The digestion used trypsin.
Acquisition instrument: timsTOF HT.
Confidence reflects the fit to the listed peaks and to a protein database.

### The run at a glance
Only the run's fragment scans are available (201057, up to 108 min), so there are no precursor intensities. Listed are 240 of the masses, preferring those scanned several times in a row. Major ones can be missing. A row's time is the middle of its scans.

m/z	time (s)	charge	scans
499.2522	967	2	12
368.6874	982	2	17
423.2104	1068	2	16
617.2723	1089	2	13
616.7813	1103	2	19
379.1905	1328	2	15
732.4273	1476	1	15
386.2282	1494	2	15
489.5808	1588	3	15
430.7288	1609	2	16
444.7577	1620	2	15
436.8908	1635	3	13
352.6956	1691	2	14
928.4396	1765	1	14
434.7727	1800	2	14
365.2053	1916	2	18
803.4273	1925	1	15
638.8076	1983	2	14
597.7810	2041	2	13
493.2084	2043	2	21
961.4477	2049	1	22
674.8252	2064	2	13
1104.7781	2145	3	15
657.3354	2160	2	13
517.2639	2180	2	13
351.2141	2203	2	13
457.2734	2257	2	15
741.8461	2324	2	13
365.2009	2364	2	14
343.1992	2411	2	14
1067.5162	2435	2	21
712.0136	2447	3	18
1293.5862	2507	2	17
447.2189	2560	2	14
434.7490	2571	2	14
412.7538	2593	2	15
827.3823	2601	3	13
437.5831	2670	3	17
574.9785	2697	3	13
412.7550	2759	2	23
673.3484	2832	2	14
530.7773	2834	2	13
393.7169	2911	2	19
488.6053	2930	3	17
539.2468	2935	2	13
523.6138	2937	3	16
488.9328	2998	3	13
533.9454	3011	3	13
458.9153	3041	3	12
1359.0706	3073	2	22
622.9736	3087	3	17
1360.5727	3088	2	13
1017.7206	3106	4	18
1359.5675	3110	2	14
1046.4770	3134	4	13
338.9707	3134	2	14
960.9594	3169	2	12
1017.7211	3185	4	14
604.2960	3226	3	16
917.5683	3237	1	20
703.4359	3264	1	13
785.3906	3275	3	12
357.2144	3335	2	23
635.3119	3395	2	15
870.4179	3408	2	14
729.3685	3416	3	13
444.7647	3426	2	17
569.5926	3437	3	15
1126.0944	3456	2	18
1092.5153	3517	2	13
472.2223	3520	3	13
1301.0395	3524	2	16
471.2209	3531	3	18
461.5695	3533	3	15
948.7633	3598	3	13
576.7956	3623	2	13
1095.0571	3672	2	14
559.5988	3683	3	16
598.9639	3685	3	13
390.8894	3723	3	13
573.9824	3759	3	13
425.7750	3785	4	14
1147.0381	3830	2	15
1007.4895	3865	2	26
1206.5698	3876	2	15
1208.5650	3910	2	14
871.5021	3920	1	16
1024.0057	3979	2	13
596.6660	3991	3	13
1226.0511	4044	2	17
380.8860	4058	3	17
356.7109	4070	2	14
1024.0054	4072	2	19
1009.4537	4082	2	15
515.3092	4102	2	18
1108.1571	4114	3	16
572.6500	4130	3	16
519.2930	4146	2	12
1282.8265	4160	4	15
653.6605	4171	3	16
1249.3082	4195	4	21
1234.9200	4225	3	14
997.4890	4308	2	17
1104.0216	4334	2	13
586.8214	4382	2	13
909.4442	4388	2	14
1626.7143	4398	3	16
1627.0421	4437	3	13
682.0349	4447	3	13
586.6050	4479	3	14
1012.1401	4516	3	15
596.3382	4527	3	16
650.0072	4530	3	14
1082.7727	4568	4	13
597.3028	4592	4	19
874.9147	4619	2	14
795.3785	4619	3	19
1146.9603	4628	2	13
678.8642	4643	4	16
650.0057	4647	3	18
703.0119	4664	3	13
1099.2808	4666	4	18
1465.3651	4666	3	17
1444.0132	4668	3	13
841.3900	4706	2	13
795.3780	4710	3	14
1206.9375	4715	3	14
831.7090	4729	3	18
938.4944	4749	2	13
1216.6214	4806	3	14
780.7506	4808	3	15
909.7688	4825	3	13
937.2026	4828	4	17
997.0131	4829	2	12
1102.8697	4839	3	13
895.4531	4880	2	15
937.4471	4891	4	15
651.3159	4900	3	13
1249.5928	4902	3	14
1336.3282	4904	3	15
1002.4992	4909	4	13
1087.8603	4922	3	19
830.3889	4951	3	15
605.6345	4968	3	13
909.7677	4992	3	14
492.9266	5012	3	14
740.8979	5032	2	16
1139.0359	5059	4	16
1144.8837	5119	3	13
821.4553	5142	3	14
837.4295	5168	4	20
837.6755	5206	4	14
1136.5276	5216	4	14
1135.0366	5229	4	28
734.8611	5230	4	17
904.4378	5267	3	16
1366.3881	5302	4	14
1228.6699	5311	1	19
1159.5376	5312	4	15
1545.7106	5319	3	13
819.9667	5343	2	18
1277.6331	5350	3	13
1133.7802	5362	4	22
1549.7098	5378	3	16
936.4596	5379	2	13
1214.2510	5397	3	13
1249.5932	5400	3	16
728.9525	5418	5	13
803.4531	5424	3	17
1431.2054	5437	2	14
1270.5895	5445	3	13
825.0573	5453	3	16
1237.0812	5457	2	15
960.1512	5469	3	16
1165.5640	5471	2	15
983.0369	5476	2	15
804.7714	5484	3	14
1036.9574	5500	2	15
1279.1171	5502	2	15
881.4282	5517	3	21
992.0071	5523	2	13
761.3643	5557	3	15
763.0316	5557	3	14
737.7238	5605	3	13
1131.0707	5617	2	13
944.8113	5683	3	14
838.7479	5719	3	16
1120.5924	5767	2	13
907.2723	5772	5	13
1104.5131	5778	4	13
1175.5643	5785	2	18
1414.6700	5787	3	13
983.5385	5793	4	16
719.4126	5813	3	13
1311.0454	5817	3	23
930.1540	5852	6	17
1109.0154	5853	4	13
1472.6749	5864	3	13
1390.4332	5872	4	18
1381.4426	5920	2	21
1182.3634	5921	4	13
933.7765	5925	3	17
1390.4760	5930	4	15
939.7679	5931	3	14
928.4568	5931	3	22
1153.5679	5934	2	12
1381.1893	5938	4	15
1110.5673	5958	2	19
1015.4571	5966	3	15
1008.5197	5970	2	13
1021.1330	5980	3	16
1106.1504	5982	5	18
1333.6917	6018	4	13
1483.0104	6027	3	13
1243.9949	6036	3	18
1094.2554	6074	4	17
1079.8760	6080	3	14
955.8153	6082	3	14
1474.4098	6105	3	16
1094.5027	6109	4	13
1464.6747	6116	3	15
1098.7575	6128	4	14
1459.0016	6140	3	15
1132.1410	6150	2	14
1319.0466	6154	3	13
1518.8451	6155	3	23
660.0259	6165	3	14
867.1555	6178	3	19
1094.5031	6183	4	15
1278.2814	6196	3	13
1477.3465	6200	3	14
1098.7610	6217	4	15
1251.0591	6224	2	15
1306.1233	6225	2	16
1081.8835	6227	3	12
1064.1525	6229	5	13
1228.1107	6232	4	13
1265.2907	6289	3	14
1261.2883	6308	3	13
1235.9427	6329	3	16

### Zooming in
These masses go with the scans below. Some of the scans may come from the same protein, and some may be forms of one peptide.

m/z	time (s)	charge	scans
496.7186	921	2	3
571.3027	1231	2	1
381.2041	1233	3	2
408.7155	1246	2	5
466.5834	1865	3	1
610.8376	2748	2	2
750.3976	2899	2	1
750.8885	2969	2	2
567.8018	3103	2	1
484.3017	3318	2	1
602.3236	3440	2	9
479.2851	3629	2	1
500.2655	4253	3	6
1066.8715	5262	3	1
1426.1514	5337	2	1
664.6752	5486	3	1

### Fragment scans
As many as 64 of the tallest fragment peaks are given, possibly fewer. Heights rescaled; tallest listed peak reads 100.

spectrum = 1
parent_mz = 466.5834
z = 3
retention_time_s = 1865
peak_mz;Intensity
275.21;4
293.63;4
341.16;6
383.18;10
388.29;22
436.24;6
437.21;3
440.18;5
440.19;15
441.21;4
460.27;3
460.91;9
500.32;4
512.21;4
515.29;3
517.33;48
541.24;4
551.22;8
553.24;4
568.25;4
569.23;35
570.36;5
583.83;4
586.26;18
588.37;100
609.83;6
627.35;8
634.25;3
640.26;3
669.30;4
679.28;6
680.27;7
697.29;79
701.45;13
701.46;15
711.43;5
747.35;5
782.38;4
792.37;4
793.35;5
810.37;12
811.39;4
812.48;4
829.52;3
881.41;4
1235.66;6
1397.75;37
Potential peptides:
1. GSSHAEQLAELKK - almost certain, 99%
Peak labels:
* 275.21 = y_2
* 388.29 = y_3
* 517.33 = y_4
* 588.37 = y_5
* 701.46 = y_6
* 829.52 = y_7
* 583.83 = y_10^2
* 627.35 = y_11^2
* 440.19 = b_5
* 569.23 = b_6
* 697.29 = b_7
* 810.37 = b_8
* 881.41 = b_9
* 441.21 = b_9^2
* 500.32 = y_4-17
* 570.36 = y_5-18
* 812.48 = y_7-17
* 1235.66 = y_11-18
* 551.22 = b_6-18
* 679.28 = b_7-18
* 680.27 = b_7-17
* 792.37 = b_8-18
* 793.35 = b_8-17
* 541.24 = a_6
* 669.30 = a_7
* 782.38 = a_8
* 460.91 = precursor-17^3
* 1397.75 = precursor

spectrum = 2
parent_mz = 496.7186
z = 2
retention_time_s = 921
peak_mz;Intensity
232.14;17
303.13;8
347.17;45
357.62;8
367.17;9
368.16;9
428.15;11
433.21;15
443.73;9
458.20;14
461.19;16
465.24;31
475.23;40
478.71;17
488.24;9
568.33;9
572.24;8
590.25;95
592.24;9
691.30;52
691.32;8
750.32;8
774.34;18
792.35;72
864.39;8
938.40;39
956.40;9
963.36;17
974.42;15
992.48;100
Potential peptides:
1. EATTDQN(deam)GR - almost certain, 99%
Peak labels:
* 232.14 = y_2
* 347.17 = y_3
* 475.23 = y_4
* 590.25 = y_5
* 691.30 = y_6
* 792.35 = y_7
* 458.20 = y_4-17
* 572.24 = y_5-18
* 774.34 = y_7-18

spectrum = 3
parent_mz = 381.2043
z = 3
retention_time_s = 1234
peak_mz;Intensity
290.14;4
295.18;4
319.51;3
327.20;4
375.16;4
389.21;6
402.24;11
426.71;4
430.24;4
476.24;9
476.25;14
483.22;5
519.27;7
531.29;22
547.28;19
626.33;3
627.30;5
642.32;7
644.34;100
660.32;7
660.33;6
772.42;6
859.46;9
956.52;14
Potential peptides:
1. ANPSKPASVDR - almost certain, 99%
Peak labels:
* 290.14 = y_2
* 389.21 = y_3
* 476.25 = y_4
* 547.28 = y_5
* 644.34 = y_6
* 772.42 = y_7
* 859.46 = y_8
* 430.24 = y_8^2
* 956.52 = y_9
* 319.51 = y_9^3
* 626.33 = y_6-18
* 627.30 = y_6-17

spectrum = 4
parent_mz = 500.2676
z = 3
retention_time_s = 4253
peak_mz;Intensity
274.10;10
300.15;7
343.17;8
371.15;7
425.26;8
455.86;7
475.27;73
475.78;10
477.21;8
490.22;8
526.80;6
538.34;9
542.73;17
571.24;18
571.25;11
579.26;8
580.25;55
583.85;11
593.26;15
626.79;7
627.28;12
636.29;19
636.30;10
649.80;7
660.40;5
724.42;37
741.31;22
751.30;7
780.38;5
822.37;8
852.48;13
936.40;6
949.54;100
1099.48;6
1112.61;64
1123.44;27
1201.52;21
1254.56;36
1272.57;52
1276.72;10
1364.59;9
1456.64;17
Potential peptides:
1. SGEIYPQWLHIR - almost certain, 99%
Peak labels:
* 425.26 = y_3
* 538.34 = y_4
* 724.42 = y_5
* 852.48 = y_6
* 949.54 = y_7
* 475.27 = y_7^2
* 1112.61 = y_8
* 274.10 = b_3
* 300.15 = int(GEI)

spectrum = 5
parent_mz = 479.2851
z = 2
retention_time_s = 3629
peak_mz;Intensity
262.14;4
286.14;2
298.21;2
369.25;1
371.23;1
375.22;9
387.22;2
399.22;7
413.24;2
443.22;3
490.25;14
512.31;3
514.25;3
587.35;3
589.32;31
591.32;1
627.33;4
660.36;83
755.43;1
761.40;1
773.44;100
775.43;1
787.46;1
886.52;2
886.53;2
Potential peptides:
1. ALLAVDIDK - almost certain, 99%
Peak labels:
* 262.14 = y_2
* 375.22 = y_3
* 490.25 = y_4
* 589.32 = y_5
* 660.36 = y_6
* 773.44 = y_7
* 387.22 = y_7^2
* 886.52 = y_8
* 298.21 = b_3
* 369.25 = b_4
* 755.43 = y_7-18
* 286.14 = int(AVD)
* 399.22 = int(LAVD)

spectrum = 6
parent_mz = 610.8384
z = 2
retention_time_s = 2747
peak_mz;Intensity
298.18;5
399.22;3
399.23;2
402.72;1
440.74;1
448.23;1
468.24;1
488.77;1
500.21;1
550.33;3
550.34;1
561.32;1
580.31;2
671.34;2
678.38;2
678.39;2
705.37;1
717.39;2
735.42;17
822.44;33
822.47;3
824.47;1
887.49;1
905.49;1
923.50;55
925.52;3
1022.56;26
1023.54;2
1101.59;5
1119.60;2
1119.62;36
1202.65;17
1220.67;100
Potential peptides:
1. TPVTSGQYIVR - almost certain, 99%
Peak labels:
* 550.33 = y_4
* 678.39 = y_5
* 735.42 = y_6
* 822.44 = y_7
* 923.50 = y_8
* 1022.56 = y_9
* 1119.62 = y_10
* 298.18 = b_3
* 399.22 = b_4
* 671.34 = b_7
* 402.72 = y_7-18^2
* 905.49 = y_8-18
* 1101.59 = y_10-18
* 468.24 = b_5-18
* 1220.67 = precursor

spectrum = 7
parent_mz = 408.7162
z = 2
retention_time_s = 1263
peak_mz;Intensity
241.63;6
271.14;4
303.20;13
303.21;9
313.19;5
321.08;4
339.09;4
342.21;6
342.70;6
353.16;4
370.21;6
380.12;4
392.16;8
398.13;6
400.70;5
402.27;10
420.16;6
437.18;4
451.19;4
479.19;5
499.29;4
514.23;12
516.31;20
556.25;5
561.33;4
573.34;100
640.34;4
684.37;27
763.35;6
Potential peptides:
1. DQGNVVGK - highly likely, 85%
Peak labels:
* 303.21 = y_3
* 402.27 = y_4
* 516.31 = y_5
* 573.34 = y_6
* 514.23 = b_5
* 499.29 = y_5-17
* 684.37 = y_7-17
* 398.13 = b_4-17

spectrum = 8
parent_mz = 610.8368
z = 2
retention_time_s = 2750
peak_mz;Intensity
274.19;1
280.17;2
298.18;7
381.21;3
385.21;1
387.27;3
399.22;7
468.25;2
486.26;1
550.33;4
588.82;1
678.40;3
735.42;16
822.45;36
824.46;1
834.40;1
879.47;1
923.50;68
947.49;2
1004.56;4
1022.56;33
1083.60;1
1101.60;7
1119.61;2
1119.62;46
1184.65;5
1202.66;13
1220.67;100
The same precursor as scan 6 and at about the same time. Shared peaks include that scan's b_4, y_4, y_5, y_6, y_7, y_8, y_9 and y_10.
Potential peptides:
1. TPVTSGQYIVR - almost certain, 99%
Peak labels:
* 274.19 = y_2
* 387.27 = y_3
* 550.33 = y_4
* 678.40 = y_5
* 735.42 = y_6
* 822.45 = y_7
* 923.50 = y_8
* 1022.56 = y_9
* 1119.62 = y_10
* 298.18 = b_3
* 399.22 = b_4
* 486.26 = b_5
* 834.40 = b_8
* 947.49 = b_9
* 1004.56 = y_9-18
* 1101.60 = y_10-18
* 280.17 = b_3-18
* 381.21 = b_4-18
* 468.25 = b_5-18
* 1220.67 = precursor
* 385.21 = int(PVTS)

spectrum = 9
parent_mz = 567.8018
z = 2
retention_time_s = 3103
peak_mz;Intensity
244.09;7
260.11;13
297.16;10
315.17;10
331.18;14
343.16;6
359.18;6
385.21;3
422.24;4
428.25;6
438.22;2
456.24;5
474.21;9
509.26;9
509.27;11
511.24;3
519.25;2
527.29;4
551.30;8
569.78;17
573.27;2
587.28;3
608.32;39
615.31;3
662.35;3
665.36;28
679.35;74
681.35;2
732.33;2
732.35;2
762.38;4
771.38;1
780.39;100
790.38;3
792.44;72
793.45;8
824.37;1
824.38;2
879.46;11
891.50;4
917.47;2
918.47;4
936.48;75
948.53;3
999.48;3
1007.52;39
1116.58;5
Potential peptides:
1. ADGVLAGGATFR - almost certain, 99%
Peak labels:
* 551.30 = y_5
* 608.32 = y_6
* 679.35 = y_7
* 792.44 = y_8
* 891.50 = y_9
* 948.53 = y_10
* 244.09 = b_3
* 343.16 = b_4
* 456.24 = b_5
* 527.29 = b_6
* 331.18 = y_7-18^2
* 509.27 = b_6-18
* 315.17 = a_4
* 428.25 = a_5
* 385.21 = int(DGVL)

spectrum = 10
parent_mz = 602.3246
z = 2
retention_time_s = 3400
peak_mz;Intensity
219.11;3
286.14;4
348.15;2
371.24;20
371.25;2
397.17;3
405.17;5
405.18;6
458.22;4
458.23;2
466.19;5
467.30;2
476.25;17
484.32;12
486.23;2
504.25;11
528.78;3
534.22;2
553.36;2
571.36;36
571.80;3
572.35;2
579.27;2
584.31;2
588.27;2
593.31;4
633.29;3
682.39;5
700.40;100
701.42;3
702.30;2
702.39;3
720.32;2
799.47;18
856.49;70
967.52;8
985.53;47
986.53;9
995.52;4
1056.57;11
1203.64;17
Potential peptides:
1. FAEGVESLPVR - almost certain, 99%
Peak labels:
* 371.24 = y_3
* 484.32 = y_4
* 571.36 = y_5
* 700.40 = y_6
* 799.47 = y_7
* 856.49 = y_8
* 985.53 = y_9
* 1056.57 = y_10
* 528.78 = y_10^2
* 219.11 = b_2
* 405.18 = b_4
* 504.25 = b_5
* 633.29 = b_6
* 720.32 = b_7
* 467.30 = y_4-17
* 682.39 = y_6-18
* 967.52 = y_9-18
* 486.23 = b_5-18
* 702.30 = b_7-18
* 476.25 = a_5
* 593.31 = precursor-18^2
* 1203.64 = precursor
* 286.14 = int(EGV)

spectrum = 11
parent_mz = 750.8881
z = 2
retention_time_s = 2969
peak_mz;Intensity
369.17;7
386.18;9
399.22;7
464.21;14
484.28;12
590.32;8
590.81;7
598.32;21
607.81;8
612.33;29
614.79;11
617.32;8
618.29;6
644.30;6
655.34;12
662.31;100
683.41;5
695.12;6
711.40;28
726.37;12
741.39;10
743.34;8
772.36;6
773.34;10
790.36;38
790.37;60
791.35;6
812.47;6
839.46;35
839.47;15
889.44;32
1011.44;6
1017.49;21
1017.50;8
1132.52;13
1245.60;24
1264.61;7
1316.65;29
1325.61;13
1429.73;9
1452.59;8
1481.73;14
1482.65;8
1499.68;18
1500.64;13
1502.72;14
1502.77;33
Potential peptides:
1. AIALDQVQPTSN(deam)SR - highly likely, 90%
Peak labels:
* 464.21 = y_4
* 662.31 = y_6
* 790.37 = y_7
* 889.44 = y_8
* 1017.49 = y_9
* 1132.52 = y_10
* 1245.60 = y_11
* 1316.65 = y_12
* 1429.73 = y_13
* 484.28 = b_5
* 612.33 = b_6
* 711.40 = b_7
* 839.46 = b_8
* 644.30 = y_6-18
* 772.36 = y_7-18
* 773.34 = y_7-17
* 614.79 = y_11-17^2
* 683.41 = a_7

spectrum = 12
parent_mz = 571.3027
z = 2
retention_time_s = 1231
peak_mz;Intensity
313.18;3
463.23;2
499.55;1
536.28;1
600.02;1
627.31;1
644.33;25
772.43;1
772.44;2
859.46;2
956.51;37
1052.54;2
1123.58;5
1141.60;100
Same neutral mass as scan 3, at another charge and at about the same time. The peaks in common include scan 3's y_6, y_7, y_8 and y_9.
Potential peptides:
1. ANPSKPASVDR - highly likely, 90%
Peak labels:
* 644.33 = y_6
* 772.43 = y_7
* 859.46 = y_8
* 956.51 = y_9
* 627.31 = y_6-17
* 1052.54 = y_10-18
* 1141.60 = precursor
* 313.18 = int(PSK)

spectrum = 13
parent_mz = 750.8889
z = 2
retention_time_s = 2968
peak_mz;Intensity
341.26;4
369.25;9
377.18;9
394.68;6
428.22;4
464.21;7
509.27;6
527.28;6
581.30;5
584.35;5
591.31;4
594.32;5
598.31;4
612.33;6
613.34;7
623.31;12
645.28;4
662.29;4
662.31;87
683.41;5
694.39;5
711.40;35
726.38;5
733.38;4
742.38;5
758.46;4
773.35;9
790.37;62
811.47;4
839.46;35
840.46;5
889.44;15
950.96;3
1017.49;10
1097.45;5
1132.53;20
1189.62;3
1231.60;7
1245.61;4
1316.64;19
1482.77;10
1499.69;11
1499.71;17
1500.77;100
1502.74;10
The same precursor as scan 11 and at about the same time. Shared peaks include scan 11's y_4, y_6, y_7, y_8, y_9, y_10, y_11 and y_12.
Potential peptides:
1. AIALDQVQPTSN(deam)SR - highly likely, 90%
Peak labels:
* 377.18 = y_3
* 464.21 = y_4
* 662.31 = y_6
* 790.37 = y_7
* 889.44 = y_8
* 1017.49 = y_9
* 1132.53 = y_10
* 1245.61 = y_11
* 623.31 = y_11^2
* 1316.64 = y_12
* 369.25 = b_4
* 612.33 = b_6
* 711.40 = b_7
* 839.46 = b_8
* 645.28 = y_6-17
* 773.35 = y_7-17
* 594.32 = b_6-18
* 341.26 = a_4
* 683.41 = a_7
* 742.38 = precursor-17^2
* 1500.77 = precursor

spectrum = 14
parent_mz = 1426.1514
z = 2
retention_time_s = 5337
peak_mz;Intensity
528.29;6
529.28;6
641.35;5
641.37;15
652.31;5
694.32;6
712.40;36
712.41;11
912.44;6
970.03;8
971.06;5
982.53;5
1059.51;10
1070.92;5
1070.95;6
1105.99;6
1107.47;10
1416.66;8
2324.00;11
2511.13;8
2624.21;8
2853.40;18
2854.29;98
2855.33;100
Potential peptides:
1. VELWIAPSSC(cam)TDSMSGAFSSYSAELR - about even, 60%
Peak labels:
* 912.44 = y_8
* 1059.51 = y_9
* 1105.99 = y_21^2
* 2324.00 = y_22
* 528.29 = b_4
* 641.37 = b_5
* 712.40 = b_6
* 694.32 = y_13-18^2

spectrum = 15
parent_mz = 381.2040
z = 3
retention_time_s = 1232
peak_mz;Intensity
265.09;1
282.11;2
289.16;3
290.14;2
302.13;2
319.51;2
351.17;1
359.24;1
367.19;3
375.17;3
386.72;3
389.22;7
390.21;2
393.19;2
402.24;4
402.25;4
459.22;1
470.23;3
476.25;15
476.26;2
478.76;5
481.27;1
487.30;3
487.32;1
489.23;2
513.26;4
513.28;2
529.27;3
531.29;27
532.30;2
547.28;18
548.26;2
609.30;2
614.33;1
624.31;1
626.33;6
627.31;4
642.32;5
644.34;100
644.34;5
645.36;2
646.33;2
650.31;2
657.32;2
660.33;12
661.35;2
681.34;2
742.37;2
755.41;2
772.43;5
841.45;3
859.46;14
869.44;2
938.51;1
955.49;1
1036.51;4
Same neutral mass as scan 12, at another charge and at about the same time. Recurring here: that scan's y_6, y_7 and y_8.
Potential peptides:
1. ANPSKPASVDR - almost certain, 99%
Peak labels:
* 290.14 = y_2
* 389.22 = y_3
* 476.25 = y_4
* 547.28 = y_5
* 644.34 = y_6
* 772.43 = y_7
* 386.72 = y_7^2
* 859.46 = y_8
* 478.76 = y_9^2
* 319.51 = y_9^3
* 459.22 = y_4-17
* 529.27 = y_5-18
* 626.33 = y_6-18
* 627.31 = y_6-17
* 755.41 = y_7-17
* 841.45 = y_8-18
* 938.51 = y_9-18
* 289.16 = b_6-18^2
* 470.23 = int(PASVD)
* 481.27 = int(PSKPA)

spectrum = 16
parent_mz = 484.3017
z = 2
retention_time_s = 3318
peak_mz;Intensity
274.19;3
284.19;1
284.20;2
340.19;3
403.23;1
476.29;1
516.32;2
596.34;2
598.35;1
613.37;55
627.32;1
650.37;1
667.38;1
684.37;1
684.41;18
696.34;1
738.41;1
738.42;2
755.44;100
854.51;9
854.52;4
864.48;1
Potential peptides:
1. LVAAPLEVR - almost certain, 99%
Peak labels:
* 274.19 = y_2
* 403.23 = y_3
* 516.32 = y_4
* 613.37 = y_5
* 684.41 = y_6
* 755.44 = y_7
* 854.51 = y_8
* 284.20 = b_3
* 596.34 = y_5-17
* 667.38 = y_6-17
* 738.42 = y_7-17

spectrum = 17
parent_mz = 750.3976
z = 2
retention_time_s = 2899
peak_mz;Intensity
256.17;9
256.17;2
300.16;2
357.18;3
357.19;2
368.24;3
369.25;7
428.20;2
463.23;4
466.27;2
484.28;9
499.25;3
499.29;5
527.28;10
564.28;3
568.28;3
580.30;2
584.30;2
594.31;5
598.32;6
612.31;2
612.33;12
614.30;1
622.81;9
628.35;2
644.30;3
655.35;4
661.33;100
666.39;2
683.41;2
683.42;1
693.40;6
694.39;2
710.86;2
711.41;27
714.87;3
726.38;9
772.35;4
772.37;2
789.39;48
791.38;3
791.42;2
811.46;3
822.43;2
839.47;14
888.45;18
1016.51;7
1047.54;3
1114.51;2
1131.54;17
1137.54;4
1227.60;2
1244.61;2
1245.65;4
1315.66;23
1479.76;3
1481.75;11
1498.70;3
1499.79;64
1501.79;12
Compared with scan 11, the neutral mass is about 0.98 Da lighter. Shared peaks include that scan's b_5, b_6, b_7 and b_8. Moved by the same mass: scan 11's y_4 to 463.23, y_6 to 661.33, y_7 to 789.39, y_8 to 888.45, y_9 to 1016.51.
Potential peptides:
1. AIALDQVQPTSNSR - almost certain, 99%
Peak labels:
* 463.23 = y_4
* 564.28 = y_5
* 661.33 = y_6
* 789.39 = y_7
* 888.45 = y_8
* 1016.51 = y_9
* 1131.54 = y_10
* 1244.61 = y_11
* 622.81 = y_11^2
* 1315.66 = y_12
* 714.87 = y_13^2
* 256.17 = b_3
* 369.25 = b_4
* 484.28 = b_5
* 612.33 = b_6
* 711.41 = b_7
* 839.47 = b_8
* 644.30 = y_6-17
* 772.35 = y_7-17
* 1114.51 = y_10-17
* 1227.60 = y_11-17
* 614.30 = y_11-17^2
* 466.27 = b_5-18
* 693.40 = b_7-18
* 822.43 = b_8-17
* 683.41 = a_7
* 1499.79 = precursor
* 357.18 = int(LDQ)

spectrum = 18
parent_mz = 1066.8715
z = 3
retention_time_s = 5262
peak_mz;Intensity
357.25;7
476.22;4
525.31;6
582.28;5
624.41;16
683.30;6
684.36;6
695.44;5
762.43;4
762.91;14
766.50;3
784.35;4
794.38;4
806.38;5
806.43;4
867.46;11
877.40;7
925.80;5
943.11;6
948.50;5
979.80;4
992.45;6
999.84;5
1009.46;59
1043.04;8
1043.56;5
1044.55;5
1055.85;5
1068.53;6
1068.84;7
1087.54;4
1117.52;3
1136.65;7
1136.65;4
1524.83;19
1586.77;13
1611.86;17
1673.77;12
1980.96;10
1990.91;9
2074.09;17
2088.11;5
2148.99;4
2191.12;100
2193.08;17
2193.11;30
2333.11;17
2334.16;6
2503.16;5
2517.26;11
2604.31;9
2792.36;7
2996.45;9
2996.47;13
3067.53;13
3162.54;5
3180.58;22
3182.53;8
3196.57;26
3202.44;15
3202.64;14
Potential peptides:
1. QDGPALETSFANAGQVSPGYASPWAAPGIPLK isolated at M+1 - highly likely, 85%
Peak labels:
* 357.25 = y_3
* 624.41 = y_6
* 695.44 = y_7
* 525.31 = y_10^2
* 1136.65 = y_11
* 1524.83 = y_15
* 762.91 = y_15^2
* 1611.86 = y_16
* 806.43 = y_16^2
* 948.50 = y_19^2
* 582.28 = b_6
* 1117.52 = b_11
* 1586.77 = b_16
* 1673.77 = b_17
* 1990.91 = b_20
* 2148.99 = b_22
* 2503.16 = b_25
* 794.38 = b_8-18

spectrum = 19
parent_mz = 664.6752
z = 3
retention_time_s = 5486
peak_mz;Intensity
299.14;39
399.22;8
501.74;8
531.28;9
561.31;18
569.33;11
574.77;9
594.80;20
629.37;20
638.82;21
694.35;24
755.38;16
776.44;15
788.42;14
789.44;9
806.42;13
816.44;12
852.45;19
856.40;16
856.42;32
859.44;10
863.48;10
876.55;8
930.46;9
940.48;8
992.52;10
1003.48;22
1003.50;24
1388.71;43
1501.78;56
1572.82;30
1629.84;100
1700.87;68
Potential peptides:
1. GSFAGAILSHDFVEAALMR - more likely than not, 80%
Peak labels:
* 561.31 = y_5
* 789.44 = y_7
* 594.80 = y_10^2
* 1388.71 = y_12
* 1501.78 = y_13
* 1572.82 = y_14
* 1629.84 = y_15
* 1700.87 = y_16
* 806.42 = y_15-18^2
Likely co-fragmented peptide: THNLEPYFESFINNLR, charge 3, m/z 665.33; its peaks: y_5 629.37, y_6 776.44, y_7 863.48, y_8 992.52

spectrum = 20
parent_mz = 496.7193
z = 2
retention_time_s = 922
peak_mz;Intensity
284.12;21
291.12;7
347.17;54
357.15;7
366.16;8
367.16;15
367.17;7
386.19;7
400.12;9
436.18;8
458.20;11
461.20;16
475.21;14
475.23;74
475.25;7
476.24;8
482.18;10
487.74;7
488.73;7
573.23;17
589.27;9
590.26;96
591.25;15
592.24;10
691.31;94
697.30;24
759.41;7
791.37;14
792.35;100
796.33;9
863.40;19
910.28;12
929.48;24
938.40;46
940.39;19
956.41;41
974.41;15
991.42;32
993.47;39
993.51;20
Same precursor as scan 2 and at about the same time. The peaks in common include scan 2's y_3, y_4, y_5, y_6 and y_7.
Potential peptides:
1. EATTDQN(deam)GR - highly likely, 90%
Peak labels:
* 347.17 = y_3
* 475.23 = y_4
* 590.26 = y_5
* 691.31 = y_6
* 792.35 = y_7
* 863.40 = y_8
* 458.20 = y_4-17
* 573.23 = y_5-17
* 284.12 = b_3-18

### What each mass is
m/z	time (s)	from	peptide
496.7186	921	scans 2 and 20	EATTDQN(deam)GR
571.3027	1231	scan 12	ANPSKPASVDR
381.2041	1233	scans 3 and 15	ANPSKPASVDR
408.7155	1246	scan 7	DQGNVVGK
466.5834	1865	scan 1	GSSHAEQLAELKK
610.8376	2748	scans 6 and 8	TPVTSGQYIVR
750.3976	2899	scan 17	AIALDQVQPTSNSR
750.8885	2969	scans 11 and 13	AIALDQVQPTSN(deam)SR
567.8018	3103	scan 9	ADGVLAGGATFR
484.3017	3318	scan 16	LVAAPLEVR
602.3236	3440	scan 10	FAEGVESLPVR
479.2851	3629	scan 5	ALLAVDIDK
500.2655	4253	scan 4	SGEIYPQWLHIR
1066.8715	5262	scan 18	QDGPALETSFANAGQVSPGYASPWAAPGIPLK isolated at M+1
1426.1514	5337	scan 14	VELWIAPSSC(cam)TDSMSGAFSSYSAELR (uncertain)
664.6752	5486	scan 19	GSFAGAILSHDFVEAALMR (uncertain)